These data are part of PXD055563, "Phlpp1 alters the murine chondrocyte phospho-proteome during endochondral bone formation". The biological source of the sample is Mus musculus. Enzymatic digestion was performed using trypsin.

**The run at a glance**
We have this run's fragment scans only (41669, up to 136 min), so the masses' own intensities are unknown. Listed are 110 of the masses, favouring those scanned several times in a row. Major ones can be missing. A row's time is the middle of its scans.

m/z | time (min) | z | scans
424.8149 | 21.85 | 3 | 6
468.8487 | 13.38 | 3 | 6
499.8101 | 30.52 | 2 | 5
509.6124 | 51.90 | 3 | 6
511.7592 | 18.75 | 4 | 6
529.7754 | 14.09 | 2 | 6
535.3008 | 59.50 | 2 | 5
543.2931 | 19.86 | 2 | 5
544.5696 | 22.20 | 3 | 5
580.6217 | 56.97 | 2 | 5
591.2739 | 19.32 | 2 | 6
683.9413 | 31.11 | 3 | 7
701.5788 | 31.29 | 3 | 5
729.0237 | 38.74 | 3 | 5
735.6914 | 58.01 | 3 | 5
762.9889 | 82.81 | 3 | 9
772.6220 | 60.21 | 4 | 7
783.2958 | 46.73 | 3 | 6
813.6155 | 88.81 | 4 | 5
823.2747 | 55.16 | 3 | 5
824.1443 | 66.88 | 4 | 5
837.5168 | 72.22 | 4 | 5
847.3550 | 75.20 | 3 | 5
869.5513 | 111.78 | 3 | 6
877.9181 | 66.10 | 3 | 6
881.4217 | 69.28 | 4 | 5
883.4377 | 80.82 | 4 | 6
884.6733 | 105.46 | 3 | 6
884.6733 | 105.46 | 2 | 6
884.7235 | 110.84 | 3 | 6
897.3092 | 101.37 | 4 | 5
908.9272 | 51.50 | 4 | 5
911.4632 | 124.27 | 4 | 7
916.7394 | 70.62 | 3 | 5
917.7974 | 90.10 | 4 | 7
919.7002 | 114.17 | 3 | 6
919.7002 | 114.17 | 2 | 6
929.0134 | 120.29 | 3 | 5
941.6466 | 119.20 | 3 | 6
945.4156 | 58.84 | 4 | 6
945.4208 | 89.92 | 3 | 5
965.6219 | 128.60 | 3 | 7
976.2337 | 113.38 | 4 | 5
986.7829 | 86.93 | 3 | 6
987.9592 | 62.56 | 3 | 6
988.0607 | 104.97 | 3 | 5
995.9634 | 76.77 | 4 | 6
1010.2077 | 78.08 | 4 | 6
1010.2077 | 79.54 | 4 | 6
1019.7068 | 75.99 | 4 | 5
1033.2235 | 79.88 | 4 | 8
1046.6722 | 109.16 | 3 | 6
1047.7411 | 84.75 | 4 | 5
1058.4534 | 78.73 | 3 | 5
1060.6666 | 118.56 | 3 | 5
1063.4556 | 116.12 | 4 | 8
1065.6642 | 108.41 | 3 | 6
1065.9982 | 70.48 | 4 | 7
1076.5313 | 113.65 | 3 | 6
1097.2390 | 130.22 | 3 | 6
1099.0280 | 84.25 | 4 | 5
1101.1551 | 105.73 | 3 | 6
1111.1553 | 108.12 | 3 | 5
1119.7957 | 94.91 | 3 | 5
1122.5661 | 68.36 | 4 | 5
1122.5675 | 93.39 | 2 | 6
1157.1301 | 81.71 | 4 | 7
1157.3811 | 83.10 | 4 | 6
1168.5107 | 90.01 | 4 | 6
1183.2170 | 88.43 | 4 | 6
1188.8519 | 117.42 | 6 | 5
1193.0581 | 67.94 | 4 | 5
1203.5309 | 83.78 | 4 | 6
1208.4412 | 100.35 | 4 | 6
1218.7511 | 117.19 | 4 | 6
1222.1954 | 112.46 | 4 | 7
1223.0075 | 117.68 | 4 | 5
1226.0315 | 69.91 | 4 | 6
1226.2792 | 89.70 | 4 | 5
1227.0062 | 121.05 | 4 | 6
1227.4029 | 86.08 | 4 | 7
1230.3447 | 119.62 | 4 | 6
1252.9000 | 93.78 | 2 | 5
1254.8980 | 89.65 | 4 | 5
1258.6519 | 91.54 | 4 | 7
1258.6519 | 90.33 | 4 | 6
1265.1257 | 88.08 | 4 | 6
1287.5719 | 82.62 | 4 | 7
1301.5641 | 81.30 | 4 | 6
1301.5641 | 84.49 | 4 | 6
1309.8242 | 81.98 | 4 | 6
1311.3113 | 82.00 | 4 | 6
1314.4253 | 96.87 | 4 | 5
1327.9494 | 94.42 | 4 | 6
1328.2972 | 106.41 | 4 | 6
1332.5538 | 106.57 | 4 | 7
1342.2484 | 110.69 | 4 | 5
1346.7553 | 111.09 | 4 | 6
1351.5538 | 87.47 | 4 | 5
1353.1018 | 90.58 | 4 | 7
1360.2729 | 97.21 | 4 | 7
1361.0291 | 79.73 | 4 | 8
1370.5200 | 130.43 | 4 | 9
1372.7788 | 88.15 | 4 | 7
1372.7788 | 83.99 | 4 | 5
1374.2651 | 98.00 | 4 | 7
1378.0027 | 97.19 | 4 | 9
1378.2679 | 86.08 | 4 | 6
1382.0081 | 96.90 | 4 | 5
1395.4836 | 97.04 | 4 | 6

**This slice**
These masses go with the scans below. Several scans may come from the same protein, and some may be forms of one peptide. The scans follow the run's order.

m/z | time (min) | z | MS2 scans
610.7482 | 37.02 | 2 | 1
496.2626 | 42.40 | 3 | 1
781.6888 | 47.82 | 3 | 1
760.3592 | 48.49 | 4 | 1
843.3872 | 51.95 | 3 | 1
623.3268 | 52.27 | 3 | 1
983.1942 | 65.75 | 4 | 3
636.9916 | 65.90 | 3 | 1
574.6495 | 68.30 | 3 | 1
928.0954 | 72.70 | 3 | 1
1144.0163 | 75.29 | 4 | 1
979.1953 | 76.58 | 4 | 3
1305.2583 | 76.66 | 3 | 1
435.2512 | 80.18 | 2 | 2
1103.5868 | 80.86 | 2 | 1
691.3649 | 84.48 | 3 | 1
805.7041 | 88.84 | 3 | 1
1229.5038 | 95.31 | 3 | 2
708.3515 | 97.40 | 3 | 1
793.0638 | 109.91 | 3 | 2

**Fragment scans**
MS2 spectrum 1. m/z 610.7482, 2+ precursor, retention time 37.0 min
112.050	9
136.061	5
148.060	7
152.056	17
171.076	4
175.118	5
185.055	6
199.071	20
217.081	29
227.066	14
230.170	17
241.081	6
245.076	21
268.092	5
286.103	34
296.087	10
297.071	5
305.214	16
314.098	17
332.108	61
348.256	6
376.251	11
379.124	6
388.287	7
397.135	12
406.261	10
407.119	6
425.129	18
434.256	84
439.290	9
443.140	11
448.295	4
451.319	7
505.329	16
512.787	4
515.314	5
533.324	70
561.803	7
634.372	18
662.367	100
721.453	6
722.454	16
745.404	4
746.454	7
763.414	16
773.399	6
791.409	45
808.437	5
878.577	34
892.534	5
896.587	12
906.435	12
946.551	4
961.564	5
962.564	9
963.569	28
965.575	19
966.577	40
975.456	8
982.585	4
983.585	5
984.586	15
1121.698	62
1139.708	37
Best match: (+304.21)-EVEEDS(+79.97)E
Confidence: firm, 99%
From: Nucleolin (Ncl, P09405) (or a close relative)
Fragment annotation:
* 148.06 = y1
* 217.08 = y2-H3PO4
* 227.07 = internal ED-H2O
* 245.08 = internal ED
* 305.21 = whole tag
* 332.11 = y3-H3PO4
* 406.26 = a1
* 434.26 = b1
* 505.33 = a2
* 515.31 = b2-H2O
* 533.32 = b2
* 634.37 = a3
* 662.37 = b3
* 763.41 = a4
* 773.40 = b4-H2O
* 791.41 = b4
* 906.44 = b5
* 975.46 = b6-H3PO4

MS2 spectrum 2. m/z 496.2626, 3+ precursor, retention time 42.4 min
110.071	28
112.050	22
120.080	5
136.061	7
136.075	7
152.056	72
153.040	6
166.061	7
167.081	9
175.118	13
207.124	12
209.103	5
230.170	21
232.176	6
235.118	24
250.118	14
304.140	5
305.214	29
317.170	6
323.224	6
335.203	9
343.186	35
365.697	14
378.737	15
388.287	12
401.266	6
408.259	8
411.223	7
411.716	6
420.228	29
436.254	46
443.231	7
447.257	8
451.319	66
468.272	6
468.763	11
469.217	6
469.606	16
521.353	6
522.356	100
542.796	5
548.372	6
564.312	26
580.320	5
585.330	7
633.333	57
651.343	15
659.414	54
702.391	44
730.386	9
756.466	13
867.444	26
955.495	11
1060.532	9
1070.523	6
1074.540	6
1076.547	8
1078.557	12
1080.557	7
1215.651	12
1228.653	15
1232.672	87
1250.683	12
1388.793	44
Best match: (+304.21)-MQS(+79.97)PHAK(+304.21)
Confidence: firm, 99%
From: Sphingomyelin phosphodiesterase 4 (Smpd4, Q6ZPR5)
Fragment annotation:
* 110.07 = imm(H)
* 305.21 = whole tag
* 378.74 = y4(2+)
* 408.26 = a1
* 436.25 = b1
* 451.32 = y1
* 522.36 = y2
* 564.31 = b2
* 633.33 = b3-H3PO4
* 659.41 = y3
* 730.39 = b4-H3PO4
* 756.47 = y4
* 867.44 = b5-H3PO4

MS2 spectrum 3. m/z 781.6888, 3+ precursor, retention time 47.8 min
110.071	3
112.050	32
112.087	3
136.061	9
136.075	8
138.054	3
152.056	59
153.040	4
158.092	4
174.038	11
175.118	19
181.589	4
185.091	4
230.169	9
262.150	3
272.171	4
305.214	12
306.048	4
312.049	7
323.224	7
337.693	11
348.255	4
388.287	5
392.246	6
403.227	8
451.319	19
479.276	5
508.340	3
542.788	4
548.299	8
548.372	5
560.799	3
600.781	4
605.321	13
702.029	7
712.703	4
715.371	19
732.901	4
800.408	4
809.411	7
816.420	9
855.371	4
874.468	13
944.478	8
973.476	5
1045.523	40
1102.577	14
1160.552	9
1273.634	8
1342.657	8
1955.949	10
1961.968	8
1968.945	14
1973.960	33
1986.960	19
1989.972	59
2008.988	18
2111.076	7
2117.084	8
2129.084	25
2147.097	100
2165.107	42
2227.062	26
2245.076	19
Best match: (+304.21)-SSS(+79.97)TRS(+79.97)IDTQTPSVQER
Confidence: good, 90%
From: Glucocorticoid-induced transcript 1 protein (Glcci1, Q8K3I9)
Fragment annotation:
* 112.09 = imm(R-NH3)
* 158.09 = y1-NH3
* 175.12 = y1
* 305.21 = whole tag
* 392.25 = b1
* 403.23 = b5-H3PO4(2+)
* 479.28 = b2
* 548.30 = b3-H3PO4
* 600.78 = b8-H3PO4(2+)
* 715.37 = y6
* 800.41 = y14-H3PO4(2+)
* 816.42 = y7
* 944.48 = y8
* 1045.52 = y9
* 1160.55 = y10
* 1273.63 = y11
* 1342.66 = y12-H3PO4

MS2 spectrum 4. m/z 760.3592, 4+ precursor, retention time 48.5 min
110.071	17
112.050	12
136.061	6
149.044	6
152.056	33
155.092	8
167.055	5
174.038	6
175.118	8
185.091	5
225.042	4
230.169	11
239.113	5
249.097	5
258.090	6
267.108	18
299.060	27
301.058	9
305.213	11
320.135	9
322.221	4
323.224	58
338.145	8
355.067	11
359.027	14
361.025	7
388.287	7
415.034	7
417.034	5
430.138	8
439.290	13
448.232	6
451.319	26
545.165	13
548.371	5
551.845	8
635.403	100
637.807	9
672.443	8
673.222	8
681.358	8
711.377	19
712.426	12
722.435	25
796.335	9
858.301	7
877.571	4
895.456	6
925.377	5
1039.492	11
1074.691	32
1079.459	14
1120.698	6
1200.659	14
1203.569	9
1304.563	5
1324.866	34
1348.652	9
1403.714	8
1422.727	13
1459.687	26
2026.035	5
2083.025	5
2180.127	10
Best match: (+304.21)-HEAPSS(+79.97)PLAGQPC(+57.02)GDDQNASPSK(+304.21)
Confidence: fair, 70%
Not ruled out: (+304.21)-HEAPS(+79.97)SPLAGQPC(+57.02)GDDQNASPSK(+304.21) (speculative, 15%)
Same sequence; the site is what is uncertain.
From: a variant or close relative of Nuclear receptor corepressor 1 (Ncor1, Q60974)
Fragment annotation for the leading candidate:
* 110.07 = imm(H)
* 305.21 = whole tag
* 430.14 = internal PC(+57.02)GD
* 448.23 = b6-H3PO4(2+)
* 451.32 = y1
* 545.17 = internal PC(+57.02)GDD
* 635.40 = y3
* 637.81 = b9(2+)
* 673.22 = internal PC(+57.02)GDDQ
* 681.36 = b11-H3PO4(2+)
* 722.44 = y4
* 895.46 = b6-H3PO4
* 1203.57 = b8
* 1459.69 = b11

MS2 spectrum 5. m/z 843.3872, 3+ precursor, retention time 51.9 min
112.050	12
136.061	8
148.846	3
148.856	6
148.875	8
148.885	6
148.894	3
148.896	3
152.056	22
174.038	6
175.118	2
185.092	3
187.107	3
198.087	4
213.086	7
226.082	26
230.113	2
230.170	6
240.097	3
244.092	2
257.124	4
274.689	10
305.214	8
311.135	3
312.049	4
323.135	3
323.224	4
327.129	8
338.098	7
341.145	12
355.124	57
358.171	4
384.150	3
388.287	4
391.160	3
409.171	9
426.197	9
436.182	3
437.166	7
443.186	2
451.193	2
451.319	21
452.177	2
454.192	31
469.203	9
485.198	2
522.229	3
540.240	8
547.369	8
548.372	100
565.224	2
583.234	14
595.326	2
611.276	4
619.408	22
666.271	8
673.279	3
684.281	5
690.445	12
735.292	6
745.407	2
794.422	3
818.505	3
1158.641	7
Best match: (+42.01)-S(+79.97)NEVETSTTNGQPDQQAAPK(+304.21)
Confidence: firm, 99%
From: Disabled homolog 2 (Dab2, P98078)
Fragment annotation:
* 185.09 = internal PD-CO
* 213.09 = internal PD
* 226.08 = b2-H3PO4
* 244.09 = internal NE
* 257.12 = internal QQ
* 274.69 = y2(2+)
* 305.21 = whole tag
* 341.15 = internal QPD
* 355.12 = b3-H3PO4
* 443.19 = internal DQQA
* 451.32 = y1
* 454.19 = b4-H3PO4
* 469.20 = internal QPDQ
* 540.24 = internal PDQQA
* 548.37 = y2
* 583.23 = b5-H3PO4
* 611.28 = internal PDQQAA
* 619.41 = y3
* 684.28 = b6-H3PO4
* 690.45 = y4
* 818.51 = y5
* 1158.64 = y8

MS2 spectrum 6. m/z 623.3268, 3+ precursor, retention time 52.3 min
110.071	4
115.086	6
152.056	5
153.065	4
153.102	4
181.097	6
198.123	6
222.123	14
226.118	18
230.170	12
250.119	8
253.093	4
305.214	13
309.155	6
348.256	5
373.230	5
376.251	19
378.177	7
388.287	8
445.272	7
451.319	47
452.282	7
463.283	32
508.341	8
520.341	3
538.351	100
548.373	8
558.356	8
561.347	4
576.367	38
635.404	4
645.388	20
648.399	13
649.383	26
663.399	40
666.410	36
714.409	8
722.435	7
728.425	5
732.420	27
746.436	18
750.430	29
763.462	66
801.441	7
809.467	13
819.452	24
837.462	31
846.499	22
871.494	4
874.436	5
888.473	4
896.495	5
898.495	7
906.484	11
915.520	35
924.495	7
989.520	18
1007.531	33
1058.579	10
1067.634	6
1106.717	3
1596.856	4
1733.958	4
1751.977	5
Best match: (+304.21)-ASLSSSST(+79.97)PQSK(+304.21)
Confidence: good, 95%
From: Disabled homolog 2 (Dab2, P98078)
Fragment annotation:
* 198.12 = internal PQ-CO
* 226.12 = internal PQ
* 305.21 = whole tag
* 348.26 = a1
* 373.23 = y4-H2O(2+)
* 376.25 = b1
* 445.27 = b2-H2O
* 451.32 = y1
* 463.28 = b2
* 520.34 = y2-H2O
* 538.35 = y2
* 548.37 = a3
* 558.36 = b3-H2O
* 576.37 = b3
* 635.40 = a4
* 645.39 = b4-H2O
* 648.40 = y3-H2O
* 649.38 = y3-NH3
* 663.40 = b4
* 666.41 = y3
* 722.44 = a5
* 732.42 = b5-H2O
* 746.44 = y4-NH3
* 750.43 = b5
* 763.46 = y4
* 809.47 = a6
* 819.45 = b6-H2O
* 837.46 = b6
* 846.50 = y5-H3PO4
* 896.50 = a7
* 906.48 = b7-H2O
* 924.50 = b7
* 1007.53 = b8-H3PO4

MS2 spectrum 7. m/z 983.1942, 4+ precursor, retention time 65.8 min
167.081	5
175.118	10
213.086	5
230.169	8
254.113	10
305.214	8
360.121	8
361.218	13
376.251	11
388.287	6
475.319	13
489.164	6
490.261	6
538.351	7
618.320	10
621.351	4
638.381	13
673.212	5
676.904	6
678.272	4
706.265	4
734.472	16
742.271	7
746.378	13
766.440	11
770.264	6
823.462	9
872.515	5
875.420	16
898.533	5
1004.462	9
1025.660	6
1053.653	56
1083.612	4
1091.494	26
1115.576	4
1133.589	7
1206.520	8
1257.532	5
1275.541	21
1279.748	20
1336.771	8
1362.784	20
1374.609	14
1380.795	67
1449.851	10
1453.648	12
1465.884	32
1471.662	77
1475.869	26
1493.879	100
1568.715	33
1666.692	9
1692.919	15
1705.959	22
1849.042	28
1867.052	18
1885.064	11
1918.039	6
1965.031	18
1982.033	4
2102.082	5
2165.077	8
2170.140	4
Best match: (+304.21)-NTTK(+304.21)PETIPDM(+15.99)EDS(+79.97)PPVS(+79.97)DSEEQQESVR
Confidence: firm, 99%
From: Death-inducer obliterator 1 (Dido1, Q8C9B9)
Fragment annotation:
* 175.12 = y1
* 213.09 = internal PD
* 305.21 = whole tag
* 360.12 = internal PDM(+15.99)
* 361.22 = y3
* 489.16 = internal PDM(+15.99)E
* 490.26 = y4
* 618.32 = y5
* 621.35 = b3
* 746.38 = y6
* 875.42 = y7
* 1004.46 = y8
* 1025.66 = a4
* 1053.65 = b4
* 1091.49 = y9
* 1206.52 = y10
* 1275.54 = y11-H3PO4
* 1279.75 = b6
* 1362.78 = b7-H2O
* 1374.61 = y12-H3PO4
* 1380.80 = b7
* 1465.88 = a8
* 1471.66 = y13-H3PO4
* 1475.87 = b8-H2O
* 1493.88 = b8
* 1568.72 = y14-H3PO4
* 1666.69 = y14
* 1705.96 = b10
* 1918.04 = b12-CH4SO
* 1982.03 = b12

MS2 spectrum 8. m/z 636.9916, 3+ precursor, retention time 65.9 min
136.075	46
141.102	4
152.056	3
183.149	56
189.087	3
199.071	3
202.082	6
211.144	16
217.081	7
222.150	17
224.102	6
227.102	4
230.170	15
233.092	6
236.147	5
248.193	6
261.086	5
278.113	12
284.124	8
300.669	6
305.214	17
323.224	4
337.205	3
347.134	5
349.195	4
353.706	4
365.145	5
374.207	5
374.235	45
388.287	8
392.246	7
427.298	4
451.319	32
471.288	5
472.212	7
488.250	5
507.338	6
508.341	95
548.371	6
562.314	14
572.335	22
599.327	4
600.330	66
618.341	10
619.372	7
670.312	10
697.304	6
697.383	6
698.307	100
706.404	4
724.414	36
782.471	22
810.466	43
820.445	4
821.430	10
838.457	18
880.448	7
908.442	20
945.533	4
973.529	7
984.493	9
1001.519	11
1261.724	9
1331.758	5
Best match: (+304.21)-S(+79.97)PEPIYNSEGK(+304.21)
Confidence: firm, 99%
From: Splicing factor 1 (Sf1, Q64213)
Fragment annotation:
* 136.08 = imm(Y)
* 183.15 = internal PI-CO
* 189.09 = internal SE-CO
* 199.07 = internal SE-H2O
* 202.08 = internal NS
* 211.14 = internal PI
* 217.08 = internal SE
* 227.10 = internal PE
* 278.11 = internal YN
* 305.21 = whole tag
* 347.13 = internal YNS-H2O
* 353.71 = y4-H2O(2+)
* 365.15 = internal YNS
* 374.21 = internal PIY
* 451.32 = y1
* 471.29 = b2-H3PO4
* 472.21 = b1
* 488.25 = internal PIYN
* 508.34 = y2
* 600.33 = b3-H3PO4
* 619.37 = y3-H2O
* 670.31 = a3
* 697.38 = b4-H3PO4
* 698.31 = b3
* 706.40 = y4-H2O
* 724.41 = y4
* 810.47 = b5-H3PO4
* 820.45 = y5-H2O
* 821.43 = y5-NH3
* 838.46 = y5
* 880.45 = a5
* 908.44 = b5
* 973.53 = b6-H3PO4
* 984.49 = y6-NH3
* 1001.52 = y6

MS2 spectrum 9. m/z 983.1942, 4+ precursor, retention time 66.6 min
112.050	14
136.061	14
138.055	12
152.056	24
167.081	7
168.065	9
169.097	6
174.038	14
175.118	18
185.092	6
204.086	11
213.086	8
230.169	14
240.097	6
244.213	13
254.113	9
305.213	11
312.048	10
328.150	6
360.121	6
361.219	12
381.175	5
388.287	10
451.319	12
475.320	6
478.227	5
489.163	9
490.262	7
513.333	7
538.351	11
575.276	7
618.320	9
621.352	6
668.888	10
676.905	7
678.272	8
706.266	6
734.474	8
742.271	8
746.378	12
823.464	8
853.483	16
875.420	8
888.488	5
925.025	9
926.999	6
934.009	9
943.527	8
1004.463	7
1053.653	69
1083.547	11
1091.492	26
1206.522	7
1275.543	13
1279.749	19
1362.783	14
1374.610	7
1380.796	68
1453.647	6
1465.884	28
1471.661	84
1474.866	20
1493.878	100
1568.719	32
Same precursor as scan 7. Recurring here: scan 7's y3, y4, y5, y6, y7, y8, y9 and y10.
Best match: (+304.21)-NTTK(+304.21)PETIPDM(+15.99)EDS(+79.97)PPVS(+79.97)DSEEQQESVR
Confidence: firm, 99%
From: Death-inducer obliterator 1 (Dido1, Q8C9B9)
Fragment annotation:
* 175.12 = y1
* 185.09 = internal PD-CO
* 213.09 = internal PD
* 305.21 = whole tag
* 328.15 = internal PET
* 360.12 = internal PDM(+15.99)
* 361.22 = y3
* 489.16 = internal PDM(+15.99)E
* 490.26 = y4
* 618.32 = y5
* 621.35 = b3
* 746.38 = y6
* 853.48 = b10(2+)
* 875.42 = y7
* 927.00 = b11(2+)
* 1004.46 = y8
* 1053.65 = b4
* 1083.55 = b14-H3PO4(2+)
* 1091.49 = y9
* 1206.52 = y10
* 1275.54 = y11-H3PO4
* 1279.75 = b6
* 1362.78 = b7-H2O
* 1374.61 = y12-H3PO4
* 1380.80 = b7
* 1465.88 = a8
* 1471.66 = y13-H3PO4
* 1493.88 = b8
* 1568.72 = y14-H3PO4

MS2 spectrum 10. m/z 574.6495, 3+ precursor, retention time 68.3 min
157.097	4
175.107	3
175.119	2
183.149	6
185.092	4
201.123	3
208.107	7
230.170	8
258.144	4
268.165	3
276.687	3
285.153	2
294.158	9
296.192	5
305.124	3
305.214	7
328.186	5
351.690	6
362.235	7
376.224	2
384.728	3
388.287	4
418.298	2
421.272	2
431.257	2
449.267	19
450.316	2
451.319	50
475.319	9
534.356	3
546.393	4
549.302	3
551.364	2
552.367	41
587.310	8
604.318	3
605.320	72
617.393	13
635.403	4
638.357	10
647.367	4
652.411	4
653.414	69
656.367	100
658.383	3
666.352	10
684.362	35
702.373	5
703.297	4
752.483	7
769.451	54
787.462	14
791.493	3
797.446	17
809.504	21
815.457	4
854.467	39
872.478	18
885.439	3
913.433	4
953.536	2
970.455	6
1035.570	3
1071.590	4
Best match: (+304.21)-GSSS(+79.97)PLGVTTK(+304.21)
Confidence: tentative, 60%
Not ruled out: (+304.21)-GSS(+79.97)SPLGVTTK(+304.21) (speculative, 35%)
Same sequence; the site is what is uncertain.
From: Zinc finger protein 516 (Znf516, Q7TSH3)
Fragment annotation for the leading candidate:
* 157.10 = internal GV
* 201.12 = internal VT
* 258.14 = internal GVT
* 268.17 = internal PLG
* 276.69 = y2(2+)
* 305.21 = whole tag
* 362.24 = b1
* 421.27 = a2
* 431.26 = b2-H2O
* 449.27 = b2
* 451.32 = y1
* 534.36 = y2-H2O
* 552.37 = y2
* 605.32 = b4-H3PO4
* 635.40 = y3-H2O
* 653.41 = y3
* 702.37 = b5-H3PO4
* 703.30 = b4
* 752.48 = y4
* 791.49 = y5-H2O
* 809.50 = y5
* 815.46 = b6-H3PO4
* 872.48 = b7-H3PO4
* 885.44 = a6
* 913.43 = b6
* 970.46 = b7

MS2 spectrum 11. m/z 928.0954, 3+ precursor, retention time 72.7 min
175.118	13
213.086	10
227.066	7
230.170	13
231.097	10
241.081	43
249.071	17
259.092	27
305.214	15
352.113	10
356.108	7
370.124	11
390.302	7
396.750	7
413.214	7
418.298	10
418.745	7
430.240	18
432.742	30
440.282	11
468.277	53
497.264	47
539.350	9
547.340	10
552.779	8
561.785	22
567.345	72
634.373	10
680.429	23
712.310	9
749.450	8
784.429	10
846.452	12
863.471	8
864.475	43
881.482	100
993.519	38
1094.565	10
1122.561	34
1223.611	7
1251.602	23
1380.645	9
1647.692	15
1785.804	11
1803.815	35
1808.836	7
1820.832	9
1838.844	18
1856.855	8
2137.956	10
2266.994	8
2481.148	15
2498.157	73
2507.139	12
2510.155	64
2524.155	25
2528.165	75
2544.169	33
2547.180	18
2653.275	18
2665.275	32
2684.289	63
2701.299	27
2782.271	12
Best match: (+304.21)-EEGS(+79.97)REDLEEEEEQEQK(+304.21) with an M+1 precursor
Confidence: speculative, 20%
Not ruled out: (+304.21)-IAYC(+57.02)GTTTMS(+79.97)DDIDWLHSRR (speculative, 10%); none of these (fair, 70%)
The fragments do not clearly separate these candidates.
From: Serine/threonine-protein kinase 11-interacting protein (Stk11ip, Q3TAA7), if the peptide is right
Fragment annotation for the leading candidate:
* 305.21 = whole tag
* 418.75 = y4(2+)
* 1094.57 = y6
* 1223.61 = y7
* 1820.83 = y12-H2O
* 1838.84 = y12

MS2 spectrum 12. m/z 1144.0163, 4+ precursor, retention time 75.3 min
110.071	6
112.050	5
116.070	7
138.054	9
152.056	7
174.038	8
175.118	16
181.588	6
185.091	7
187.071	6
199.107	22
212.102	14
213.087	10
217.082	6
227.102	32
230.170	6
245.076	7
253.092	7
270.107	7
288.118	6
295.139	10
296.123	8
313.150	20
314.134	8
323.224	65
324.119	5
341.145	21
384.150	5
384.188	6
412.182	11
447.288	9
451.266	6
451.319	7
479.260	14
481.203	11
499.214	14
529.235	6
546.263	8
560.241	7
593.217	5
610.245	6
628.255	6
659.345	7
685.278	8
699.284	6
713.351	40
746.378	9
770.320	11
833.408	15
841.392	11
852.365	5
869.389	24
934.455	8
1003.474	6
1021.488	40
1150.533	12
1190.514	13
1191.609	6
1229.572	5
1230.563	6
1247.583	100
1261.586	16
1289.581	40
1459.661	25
Best match: (+304.21)-HDSS(+79.97)PPNAVPNTADEGIADTLPENASEPDPESTSSLNQER
Confidence: fair, 70%
Not ruled out: (+304.21)-HDS(+79.97)SPPNAVPNTADEGIADTLPENASEPDPESTSSLNQER (speculative, 15%)
Same sequence; the site is what is uncertain.
From: Death-inducer obliterator 1 (Dido1, Q8C9B9)
Fragment annotation for the leading candidate:
* 110.07 = imm(H)
* 175.12 = y1
* 185.09 = internal PD-CO
* 187.07 = internal AD
* 199.11 = internal PE-CO
* 212.10 = internal PN
* 213.09 = internal PD
* 217.08 = internal DT
* 227.10 = internal PE
* 245.08 = internal DE
* 270.11 = internal TAD-H2O
* 288.12 = internal TAD
* 295.14 = internal PNT-H2O
* 296.12 = internal SEP-H2O
* 313.15 = internal PNT
* 314.13 = internal SEP
* 341.15 = internal PEN
* 384.19 = internal PNTA
* 412.18 = internal PENA
* 479.26 = internal PPNAV
* 499.21 = internal PNTAD
* 529.24 = y4-NH3
* 546.26 = y4
* 560.24 = b7(2+)
* 628.26 = internal PNTADE
* 659.35 = y5
* 713.35 = b4-H3PO4
* 746.38 = y6
* 833.41 = y7
* 934.46 = y8
* 1003.47 = y9-H2O
* 1021.49 = y9
* 1150.53 = y10
* 1190.51 = b8
* 1191.61 = b9-H3PO4
* 1229.57 = y11-H2O
* 1230.56 = y11-NH3
* 1247.58 = y11
* 1261.59 = a9
* 1289.58 = b9
* 1459.66 = y13

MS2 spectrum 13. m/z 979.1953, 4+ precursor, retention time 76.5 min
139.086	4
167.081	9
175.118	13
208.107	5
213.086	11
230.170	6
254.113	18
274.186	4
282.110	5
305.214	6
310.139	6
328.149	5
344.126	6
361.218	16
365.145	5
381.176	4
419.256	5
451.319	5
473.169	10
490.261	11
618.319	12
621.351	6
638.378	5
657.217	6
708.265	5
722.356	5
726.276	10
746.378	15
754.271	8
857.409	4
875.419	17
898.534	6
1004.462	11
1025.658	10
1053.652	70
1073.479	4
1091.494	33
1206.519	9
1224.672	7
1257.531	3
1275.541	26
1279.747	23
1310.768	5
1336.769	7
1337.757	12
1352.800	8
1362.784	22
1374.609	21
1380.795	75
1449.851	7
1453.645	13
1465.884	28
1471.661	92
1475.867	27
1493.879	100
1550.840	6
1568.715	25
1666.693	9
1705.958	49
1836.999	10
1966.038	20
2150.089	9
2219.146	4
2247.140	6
Relative to scan 7, this peptide measures about 16.00 Da lighter. Shared peaks include scan 7's y4, y5, y6, y7, y8, y9, y10 and y14. Shifted by that mass: scan 7's b12 to 1966.04.
Best match: (+304.21)-NTTK(+304.21)PETIPDMEDS(+79.97)PPVS(+79.97)DSEEQQESVR
Confidence: firm, 99%
From: Death-inducer obliterator 1 (Dido1, Q8C9B9)
Fragment annotation:
* 175.12 = y1
* 213.09 = internal PD
* 274.19 = y2
* 305.21 = whole tag
* 310.14 = internal PET-H2O
* 328.15 = internal PET
* 344.13 = internal PDM
* 361.22 = y3
* 419.26 = b1
* 473.17 = internal PDME
* 490.26 = y4
* 618.32 = y5
* 621.35 = b3
* 746.38 = y6
* 857.41 = y7-H2O
* 875.42 = y7
* 1004.46 = y8
* 1025.66 = a4
* 1053.65 = b4
* 1073.48 = y9-H2O
* 1091.49 = y9
* 1206.52 = y10
* 1275.54 = y11-H3PO4
* 1279.75 = b6
* 1352.80 = a7
* 1362.78 = b7-H2O
* 1374.61 = y12-H3PO4
* 1380.80 = b7
* 1465.88 = a8
* 1471.66 = y13-H3PO4
* 1475.87 = b8-H2O
* 1493.88 = b8
* 1568.72 = y14-H3PO4
* 1666.69 = y14
* 1705.96 = b10
* 1837.00 = b11
* 1966.04 = b12
* 2150.09 = b14-H3PO4
* 2247.14 = b15-H3PO4

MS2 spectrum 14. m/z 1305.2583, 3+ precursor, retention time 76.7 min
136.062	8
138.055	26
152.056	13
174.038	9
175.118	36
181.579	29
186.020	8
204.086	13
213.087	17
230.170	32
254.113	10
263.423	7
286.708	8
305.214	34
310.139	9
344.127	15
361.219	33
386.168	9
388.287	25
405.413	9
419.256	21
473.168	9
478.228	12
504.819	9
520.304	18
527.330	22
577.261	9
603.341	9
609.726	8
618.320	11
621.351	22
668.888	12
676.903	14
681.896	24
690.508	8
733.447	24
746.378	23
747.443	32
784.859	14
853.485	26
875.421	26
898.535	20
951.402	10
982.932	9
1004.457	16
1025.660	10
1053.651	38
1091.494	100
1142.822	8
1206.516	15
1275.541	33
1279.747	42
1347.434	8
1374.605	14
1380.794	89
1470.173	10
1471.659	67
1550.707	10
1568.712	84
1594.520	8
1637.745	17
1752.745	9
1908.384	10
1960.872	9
The same neutral mass as scan 13, at another charge and at about the same time. The peaks in common include that scan's y1, y3, y5, y6, y7, y8, y9 and y10.
Best match: (+304.21)-NTTK(+304.21)PETIPDMEDS(+79.97)PPVS(+79.97)DSEEQQESVR
Confidence: firm, 99%
From: Death-inducer obliterator 1 (Dido1, Q8C9B9)
Fragment annotation:
* 175.12 = y1
* 213.09 = internal PD
* 305.21 = whole tag
* 344.13 = internal PDM
* 361.22 = y3
* 386.17 = internal EQQ
* 419.26 = b1
* 473.17 = internal PDME
* 520.30 = b2
* 527.33 = b4(2+)
* 603.34 = b3-H2O
* 618.32 = y5
* 621.35 = b3
* 681.90 = b7-H2O(2+)
* 746.38 = y6
* 747.44 = b8(2+)
* 784.86 = y14-H3PO4(2+)
* 853.49 = b10(2+)
* 875.42 = y7
* 1004.46 = y8
* 1025.66 = a4
* 1053.65 = b4
* 1091.49 = y9
* 1206.52 = y10
* 1275.54 = y11-H3PO4
* 1279.75 = b6
* 1374.61 = y12-H3PO4
* 1380.79 = b7
* 1471.66 = y13-H3PO4
* 1568.71 = y14-H3PO4

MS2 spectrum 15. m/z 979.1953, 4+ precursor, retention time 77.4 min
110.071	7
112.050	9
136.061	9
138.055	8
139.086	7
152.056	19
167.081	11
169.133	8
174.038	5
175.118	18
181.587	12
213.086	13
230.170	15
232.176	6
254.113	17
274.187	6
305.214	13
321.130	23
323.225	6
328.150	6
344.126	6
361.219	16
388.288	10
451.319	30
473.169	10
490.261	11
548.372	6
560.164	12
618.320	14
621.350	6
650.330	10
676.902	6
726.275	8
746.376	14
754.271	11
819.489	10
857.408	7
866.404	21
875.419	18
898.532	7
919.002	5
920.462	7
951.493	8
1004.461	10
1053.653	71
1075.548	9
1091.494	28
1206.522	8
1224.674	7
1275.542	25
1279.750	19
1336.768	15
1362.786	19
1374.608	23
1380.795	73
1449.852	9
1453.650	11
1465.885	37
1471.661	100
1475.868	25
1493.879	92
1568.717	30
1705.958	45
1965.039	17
Same precursor as scan 13. The peaks in common include scan 13's y3, y4, y5, y6, y7, y8, y9 and y10.
Best match: (+304.21)-NTTK(+304.21)PETIPDMEDS(+79.97)PPVS(+79.97)DSEEQQESVR
Confidence: firm, 99%
From: Death-inducer obliterator 1 (Dido1, Q8C9B9)
Fragment annotation:
* 175.12 = y1
* 213.09 = internal PD
* 274.19 = y2
* 305.21 = whole tag
* 328.15 = internal PET
* 344.13 = internal PDM
* 361.22 = y3
* 473.17 = internal PDME
* 490.26 = y4
* 618.32 = y5
* 621.35 = b3
* 746.38 = y6
* 857.41 = y7-H2O
* 875.42 = y7
* 919.00 = b11(2+)
* 1004.46 = y8
* 1053.65 = b4
* 1075.55 = b14-H3PO4(2+)
* 1091.49 = y9
* 1206.52 = y10
* 1275.54 = y11-H3PO4
* 1279.75 = b6
* 1362.79 = b7-H2O
* 1374.61 = y12-H3PO4
* 1380.80 = b7
* 1465.89 = a8
* 1471.66 = y13-H3PO4
* 1475.87 = b8-H2O
* 1493.88 = b8
* 1568.72 = y14-H3PO4
* 1705.96 = b10

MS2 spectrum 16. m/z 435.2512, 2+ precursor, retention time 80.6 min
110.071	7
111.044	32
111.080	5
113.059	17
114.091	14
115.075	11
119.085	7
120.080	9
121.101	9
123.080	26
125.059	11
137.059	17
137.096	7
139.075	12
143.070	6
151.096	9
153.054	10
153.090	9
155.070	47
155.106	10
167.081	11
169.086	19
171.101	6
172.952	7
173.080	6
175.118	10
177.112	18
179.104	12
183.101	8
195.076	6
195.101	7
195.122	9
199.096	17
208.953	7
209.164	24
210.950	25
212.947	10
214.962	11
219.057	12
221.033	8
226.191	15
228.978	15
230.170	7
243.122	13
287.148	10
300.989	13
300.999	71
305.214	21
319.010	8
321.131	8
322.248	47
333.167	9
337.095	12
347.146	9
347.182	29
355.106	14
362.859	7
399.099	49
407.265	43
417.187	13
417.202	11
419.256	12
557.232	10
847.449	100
Best match: none found

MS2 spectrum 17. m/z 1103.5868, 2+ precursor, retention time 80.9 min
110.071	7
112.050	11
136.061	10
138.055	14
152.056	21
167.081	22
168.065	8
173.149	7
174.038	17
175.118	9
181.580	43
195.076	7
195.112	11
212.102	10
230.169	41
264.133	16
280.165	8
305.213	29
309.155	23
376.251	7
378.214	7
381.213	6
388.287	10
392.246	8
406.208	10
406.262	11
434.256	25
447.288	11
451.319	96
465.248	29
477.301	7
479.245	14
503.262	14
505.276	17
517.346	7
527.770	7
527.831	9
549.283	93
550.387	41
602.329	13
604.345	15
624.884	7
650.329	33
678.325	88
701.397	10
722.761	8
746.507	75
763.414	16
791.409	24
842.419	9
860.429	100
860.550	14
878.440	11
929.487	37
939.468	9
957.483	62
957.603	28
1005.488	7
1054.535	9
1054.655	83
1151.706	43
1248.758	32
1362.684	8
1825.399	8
Best match: (+304.21)-EDEIS(+79.97)PPPPNPVVK(+304.21)
Confidence: firm, 99%
From: cAMP-dependent protein kinase type I-alpha regulatory subunit (Prkar1a, Q9DBC7)
Fragment annotation:
* 195.11 = internal PP
* 212.10 = internal PN
* 305.21 = whole tag
* 309.16 = internal PPN
* 406.21 = internal PPPN
* 406.26 = a1
* 434.26 = b1
* 451.32 = y1
* 503.26 = internal PPPPN
* 505.28 = internal PPNPV
* 527.83 = y7(2+)
* 549.28 = b2
* 550.39 = y2
* 602.33 = internal PPPNPV
* 604.35 = internal PPNPVV
* 624.88 = y9(2+)
* 650.33 = a3
* 678.33 = b3
* 746.51 = y4
* 763.41 = a4
* 791.41 = b4
* 860.43 = b5-H3PO4
* 860.55 = y5
* 878.44 = y13-NH3(2+)
* 957.48 = b6-H3PO4
* 957.60 = y6
* 1054.54 = b7-H3PO4
* 1054.66 = y7
* 1151.71 = y8
* 1248.76 = y9
* 1362.68 = b10-H3PO4

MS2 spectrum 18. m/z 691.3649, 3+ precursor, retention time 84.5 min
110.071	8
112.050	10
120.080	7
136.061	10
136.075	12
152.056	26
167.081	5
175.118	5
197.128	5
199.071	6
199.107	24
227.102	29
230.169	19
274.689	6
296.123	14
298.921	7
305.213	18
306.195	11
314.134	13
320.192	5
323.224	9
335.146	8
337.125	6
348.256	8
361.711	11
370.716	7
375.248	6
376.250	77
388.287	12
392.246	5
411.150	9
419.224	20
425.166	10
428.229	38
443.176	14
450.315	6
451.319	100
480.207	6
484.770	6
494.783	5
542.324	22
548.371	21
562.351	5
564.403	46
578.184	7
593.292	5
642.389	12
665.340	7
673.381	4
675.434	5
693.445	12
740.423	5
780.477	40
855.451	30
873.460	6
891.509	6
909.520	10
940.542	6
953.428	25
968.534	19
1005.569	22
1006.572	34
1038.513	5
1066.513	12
Best match: (+304.21)-APS(+79.97)PTDLPESEIK(+304.21)
Confidence: firm, 98%
From: Isoform 3 of SH3 domain-containing kinase-binding protein 1 (Sh3kbp1, Q8R550-3) (or a close relative)
Fragment annotation:
* 199.11 = internal PT
* 227.10 = internal PE
* 296.12 = internal PTD-H2O
* 305.21 = whole tag
* 314.13 = internal PTD
* 348.26 = a1
* 376.25 = b1
* 443.18 = internal PESE
* 451.32 = y1
* 494.78 = y6-H2O(2+)
* 542.32 = b3-H3PO4
* 564.40 = y2
* 578.18 = internal PS(+79.97)PTD
* 675.43 = y3-H2O
* 693.45 = y3
* 740.42 = b5-H3PO4
* 780.48 = y4
* 855.45 = b6-H3PO4
* 891.51 = y5-H2O
* 909.52 = y5
* 953.43 = b6
* 968.53 = b7-H3PO4
* 1006.57 = y6
* 1038.51 = a7
* 1066.51 = b7

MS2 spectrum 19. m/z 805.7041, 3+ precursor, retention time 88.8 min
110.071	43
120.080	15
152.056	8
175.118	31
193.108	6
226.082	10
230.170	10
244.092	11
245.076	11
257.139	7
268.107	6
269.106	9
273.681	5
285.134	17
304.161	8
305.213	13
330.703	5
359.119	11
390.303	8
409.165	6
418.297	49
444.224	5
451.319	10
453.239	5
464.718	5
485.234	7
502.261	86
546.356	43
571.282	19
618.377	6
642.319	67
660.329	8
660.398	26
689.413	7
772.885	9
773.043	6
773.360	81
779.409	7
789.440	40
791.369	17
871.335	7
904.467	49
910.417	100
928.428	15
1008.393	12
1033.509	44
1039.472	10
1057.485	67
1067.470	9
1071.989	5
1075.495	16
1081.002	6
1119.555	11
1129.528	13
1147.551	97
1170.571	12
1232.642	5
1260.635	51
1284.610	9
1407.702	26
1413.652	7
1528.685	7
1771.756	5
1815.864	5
Best match: (+304.21)-LQNEDENIFHMAS(+79.97)PTER
Confidence: firm, 99%
From: BCLAF1 and THRAP3 family member 3 (Bclaf3, A2AG58)
Fragment annotation:
* 110.07 = imm(H)
* 120.08 = imm(F)
* 175.12 = y1
* 226.08 = internal NE-H2O
* 244.09 = internal NE
* 245.08 = internal ED
* 257.14 = internal FH-CO
* 269.11 = internal HM
* 285.13 = internal FH
* 304.16 = y2
* 305.21 = whole tag
* 359.12 = internal NED
* 390.30 = a1
* 418.30 = b1
* 485.23 = y4-NH3
* 502.26 = y4
* 546.36 = b2
* 571.28 = y5-H3PO4
* 642.32 = y6-H3PO4
* 660.40 = b3
* 772.89 = b10(2+)
* 773.04 = precursor-H3PO4(3+)
* 773.36 = y7-H3PO4
* 789.44 = b4
* 871.34 = y7
* 904.47 = b5
* 910.42 = y8-H3PO4
* 1008.39 = y8
* 1033.51 = b6
* 1057.49 = y9-H3PO4
* 1119.56 = a7
* 1147.55 = b7
* 1170.57 = y10-H3PO4
* 1232.64 = a8
* 1260.64 = b8
* 1284.61 = y11-H3PO4
* 1407.70 = b9
* 1413.65 = y12-H3PO4
* 1528.69 = y13-H3PO4
* 1771.76 = y15-H3PO4
* 1815.86 = b13-H3PO4

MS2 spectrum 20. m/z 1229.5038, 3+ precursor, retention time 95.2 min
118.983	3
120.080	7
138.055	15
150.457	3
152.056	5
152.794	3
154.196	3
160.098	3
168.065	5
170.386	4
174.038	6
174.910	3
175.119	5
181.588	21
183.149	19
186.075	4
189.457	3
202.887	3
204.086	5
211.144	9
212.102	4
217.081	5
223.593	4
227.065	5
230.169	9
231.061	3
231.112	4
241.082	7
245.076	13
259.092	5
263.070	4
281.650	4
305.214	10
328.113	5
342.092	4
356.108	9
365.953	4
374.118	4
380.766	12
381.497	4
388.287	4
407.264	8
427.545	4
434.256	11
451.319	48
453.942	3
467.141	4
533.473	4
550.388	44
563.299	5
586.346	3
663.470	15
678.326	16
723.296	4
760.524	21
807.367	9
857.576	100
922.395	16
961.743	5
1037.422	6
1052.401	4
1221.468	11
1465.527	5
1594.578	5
Best match: (+304.21)-EEDEDDS(+79.97)DEDEDDEEEDEFEPPIVK(+304.21)
Confidence: firm, 99%
From: Nucleolin (Ncl, P09405)
Fragment annotation:
* 120.08 = imm(F)
* 183.15 = internal PI-CO
* 211.14 = internal PI
* 217.08 = internal ED-CO
* 227.07 = internal ED-H2O
* 231.06 = internal DD
* 241.08 = internal EE-H2O
* 245.08 = internal ED
* 259.09 = internal EE
* 305.21 = whole tag
* 356.11 = internal EDE-H2O
* 374.12 = internal EDE
* 380.77 = y4(2+)
* 407.26 = internal PPIV
* 434.26 = b1
* 451.32 = y1
* 550.39 = y2
* 563.30 = b2
* 663.47 = y3
* 678.33 = b3
* 760.52 = y4
* 807.37 = b4
* 857.58 = y5
* 922.40 = b5
* 1037.42 = b6
* 1221.47 = b8-H3PO4
* 1465.53 = b10-H3PO4
* 1594.58 = b11-H3PO4

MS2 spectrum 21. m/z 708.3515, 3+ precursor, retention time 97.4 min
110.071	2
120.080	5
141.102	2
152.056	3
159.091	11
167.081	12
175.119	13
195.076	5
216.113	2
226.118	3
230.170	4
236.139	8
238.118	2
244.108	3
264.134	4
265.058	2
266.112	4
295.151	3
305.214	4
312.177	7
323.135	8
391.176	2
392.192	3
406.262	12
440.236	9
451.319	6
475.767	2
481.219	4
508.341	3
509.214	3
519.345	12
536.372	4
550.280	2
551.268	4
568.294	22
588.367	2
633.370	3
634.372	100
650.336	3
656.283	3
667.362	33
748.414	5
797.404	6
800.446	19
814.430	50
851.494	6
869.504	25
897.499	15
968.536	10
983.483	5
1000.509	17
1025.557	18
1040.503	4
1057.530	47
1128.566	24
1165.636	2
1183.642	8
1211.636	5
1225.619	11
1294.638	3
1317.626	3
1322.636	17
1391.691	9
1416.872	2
Best match: (+304.21)-TLDPS(+79.97)PAGWFVQQHR
Confidence: firm, 99%
From: Serine/threonine-protein kinase 11-interacting protein (Stk11ip, Q3TAA7)
Fragment annotation:
* 110.07 = imm(H)
* 120.08 = imm(F)
* 159.09 = imm(W)
* 175.12 = y1
* 216.11 = internal GW-CO
* 226.12 = internal PAG
* 244.11 = internal GW
* 265.06 = internal PS(+79.97)
* 295.15 = y2-NH3
* 305.21 = whole tag
* 312.18 = y2
* 391.18 = internal GWF
* 406.26 = b1
* 440.24 = y3
* 519.35 = b2
* 550.28 = y4-H2O
* 551.27 = y4-NH3
* 568.29 = y4
* 634.37 = b3
* 650.34 = y5-NH3
* 667.36 = y5
* 797.40 = y6-NH3
* 800.45 = b5-H3PO4
* 814.43 = y6
* 897.50 = b6-H3PO4
* 968.54 = b7-H3PO4
* 983.48 = y7-NH3
* 1000.51 = y7
* 1025.56 = b8-H3PO4
* 1040.50 = y8-NH3
* 1057.53 = y8
* 1128.57 = y9
* 1211.64 = b9-H3PO4
* 1225.62 = y10
* 1294.64 = y11-H3PO4
* 1391.69 = y12-H3PO4

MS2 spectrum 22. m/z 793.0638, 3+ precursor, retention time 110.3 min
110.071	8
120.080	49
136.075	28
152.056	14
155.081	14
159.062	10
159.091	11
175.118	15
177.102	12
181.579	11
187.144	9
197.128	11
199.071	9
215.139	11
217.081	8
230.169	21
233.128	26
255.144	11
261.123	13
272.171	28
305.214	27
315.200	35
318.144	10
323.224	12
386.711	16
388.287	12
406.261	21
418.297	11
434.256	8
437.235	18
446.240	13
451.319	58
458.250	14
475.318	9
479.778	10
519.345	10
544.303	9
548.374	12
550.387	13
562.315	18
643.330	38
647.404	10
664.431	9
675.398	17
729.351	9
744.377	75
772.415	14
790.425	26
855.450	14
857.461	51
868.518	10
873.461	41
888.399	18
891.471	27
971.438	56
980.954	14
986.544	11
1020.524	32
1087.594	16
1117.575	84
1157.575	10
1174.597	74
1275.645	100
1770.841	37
Best match: (+304.21)-TS(+79.97)SLDTITGPYLTGQWPR
Confidence: tentative, 50%
Not ruled out: (+304.21)-TSS(+79.97)LDTITGPYLTGQWPR (tentative, 45%)
Same sequence; the site is what is uncertain.
From: Glucocorticoid-induced transcript 1 protein (Glcci1, Q8K3I9)
Fragment annotation for the leading candidate:
* 136.08 = imm(Y)
* 155.08 = internal GP
* 159.09 = imm(W)
* 175.12 = y1
* 187.14 = internal TI-CO
* 197.13 = internal TI-H2O
* 199.07 = internal DT-H2O
* 215.14 = internal TI
* 217.08 = internal DT
* 233.13 = internal PY-CO
* 255.14 = y2-NH3
* 261.12 = internal PY
* 272.17 = y2
* 305.21 = whole tag
* 318.14 = internal GPY
* 406.26 = b1
* 458.25 = y3
* 562.32 = b3-H3PO4
* 643.33 = y5
* 675.40 = b4-H3PO4
* 744.38 = y6
* 790.43 = b5-H3PO4
* 857.46 = y7
* 888.40 = b5
* 891.47 = b6-H3PO4
* 971.44 = b6-H2O
* 1020.52 = y8
* 1117.58 = y9
* 1157.58 = y10-NH3
* 1174.60 = y10
* 1275.65 = y11

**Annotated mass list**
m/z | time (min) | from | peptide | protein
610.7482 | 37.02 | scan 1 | (+304.21)-EVEEDS(+79.97)E | Ncl (or a close relative)
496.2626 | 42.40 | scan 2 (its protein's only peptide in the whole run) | (+304.21)-MQS(+79.97)PHAK(+304.21) | Smpd4 (rests on one peptide)
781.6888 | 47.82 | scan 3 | (+304.21)-SSS(+79.97)TRS(+79.97)IDTQTPSVQER | Glcci1
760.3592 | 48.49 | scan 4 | (+304.21)-HEAPSS(+79.97)PLAGQPC(+57.02)GDDQNASPSK(+304.21) (site uncertain) | a variant or close relative of Ncor1
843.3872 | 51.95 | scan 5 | (+42.01)-S(+79.97)NEVETSTTNGQPDQQAAPK(+304.21) | Dab2
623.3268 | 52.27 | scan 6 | (+304.21)-ASLSSSST(+79.97)PQSK(+304.21) | Dab2
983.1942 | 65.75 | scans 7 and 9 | (+304.21)-NTTK(+304.21)PETIPDM(+15.99)EDS(+79.97)PPVS(+79.97)DSEEQQESVR | Dido1
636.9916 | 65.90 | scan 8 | (+304.21)-S(+79.97)PEPIYNSEGK(+304.21) | Sf1
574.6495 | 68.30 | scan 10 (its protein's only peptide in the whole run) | (+304.21)-GSSS(+79.97)PLGVTTK(+304.21) (site uncertain) | Znf516 (rests on one peptide)
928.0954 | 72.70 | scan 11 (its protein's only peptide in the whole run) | (+304.21)-EEGS(+79.97)REDLEEEEEQEQK(+304.21) with an M+1 precursor (only a guess) | Stk11ip, if the peptide is right (rests on one peptide)
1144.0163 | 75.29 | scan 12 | (+304.21)-HDSS(+79.97)PPNAVPNTADEGIADTLPENASEPDPESTSSLNQER (site uncertain) | Dido1
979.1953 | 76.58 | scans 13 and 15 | (+304.21)-NTTK(+304.21)PETIPDMEDS(+79.97)PPVS(+79.97)DSEEQQESVR | Dido1
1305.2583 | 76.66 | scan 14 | (+304.21)-NTTK(+304.21)PETIPDMEDS(+79.97)PPVS(+79.97)DSEEQQESVR | Dido1
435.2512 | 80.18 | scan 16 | unlabelled | -
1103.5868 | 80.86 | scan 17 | (+304.21)-EDEIS(+79.97)PPPPNPVVK(+304.21) | Prkar1a
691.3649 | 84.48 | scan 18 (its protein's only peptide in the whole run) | (+304.21)-APS(+79.97)PTDLPESEIK(+304.21) | Sh3kbp1 (or a close relative) (rests on one peptide)
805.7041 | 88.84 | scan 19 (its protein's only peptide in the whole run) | (+304.21)-LQNEDENIFHMAS(+79.97)PTER | Bclaf3 (rests on one peptide)
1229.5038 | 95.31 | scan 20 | (+304.21)-EEDEDDS(+79.97)DEDEDDEEEDEFEPPIVK(+304.21) | Ncl
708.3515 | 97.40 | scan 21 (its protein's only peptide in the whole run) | (+304.21)-TLDPS(+79.97)PAGWFVQQHR | Stk11ip (rests on one peptide)
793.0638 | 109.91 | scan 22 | (+304.21)-TS(+79.97)SLDTITGPYLTGQWPR (site uncertain) | Glcci1

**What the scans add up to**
- Scans 1 and 20: 2 peptides of Nucleolin (Ncl, P09405). These scans cover residues 23-29 and 151-175 of its 707 residues. 1 of the peptides could also come from a close relative.
- Scans 3 and 22: 2 peptides of Glucocorticoid-induced transcript 1 protein (Glcci1, Q8K3I9). These scans cover residues 161-178 and 330-346 of its 537 residues.
- Scans 5 and 6: 2 peptides of Disabled homolog 2 (Dab2, P98078). These scans cover residues 2-21 and 322-333 of its 766 residues.
- Scans 7, 9, 12, 13, 14 and 15: 2 peptides of Death-inducer obliterator 1 (Dido1, Q8C9B9). These scans cover residues 789-816 and 884-923 of its 2256 residues.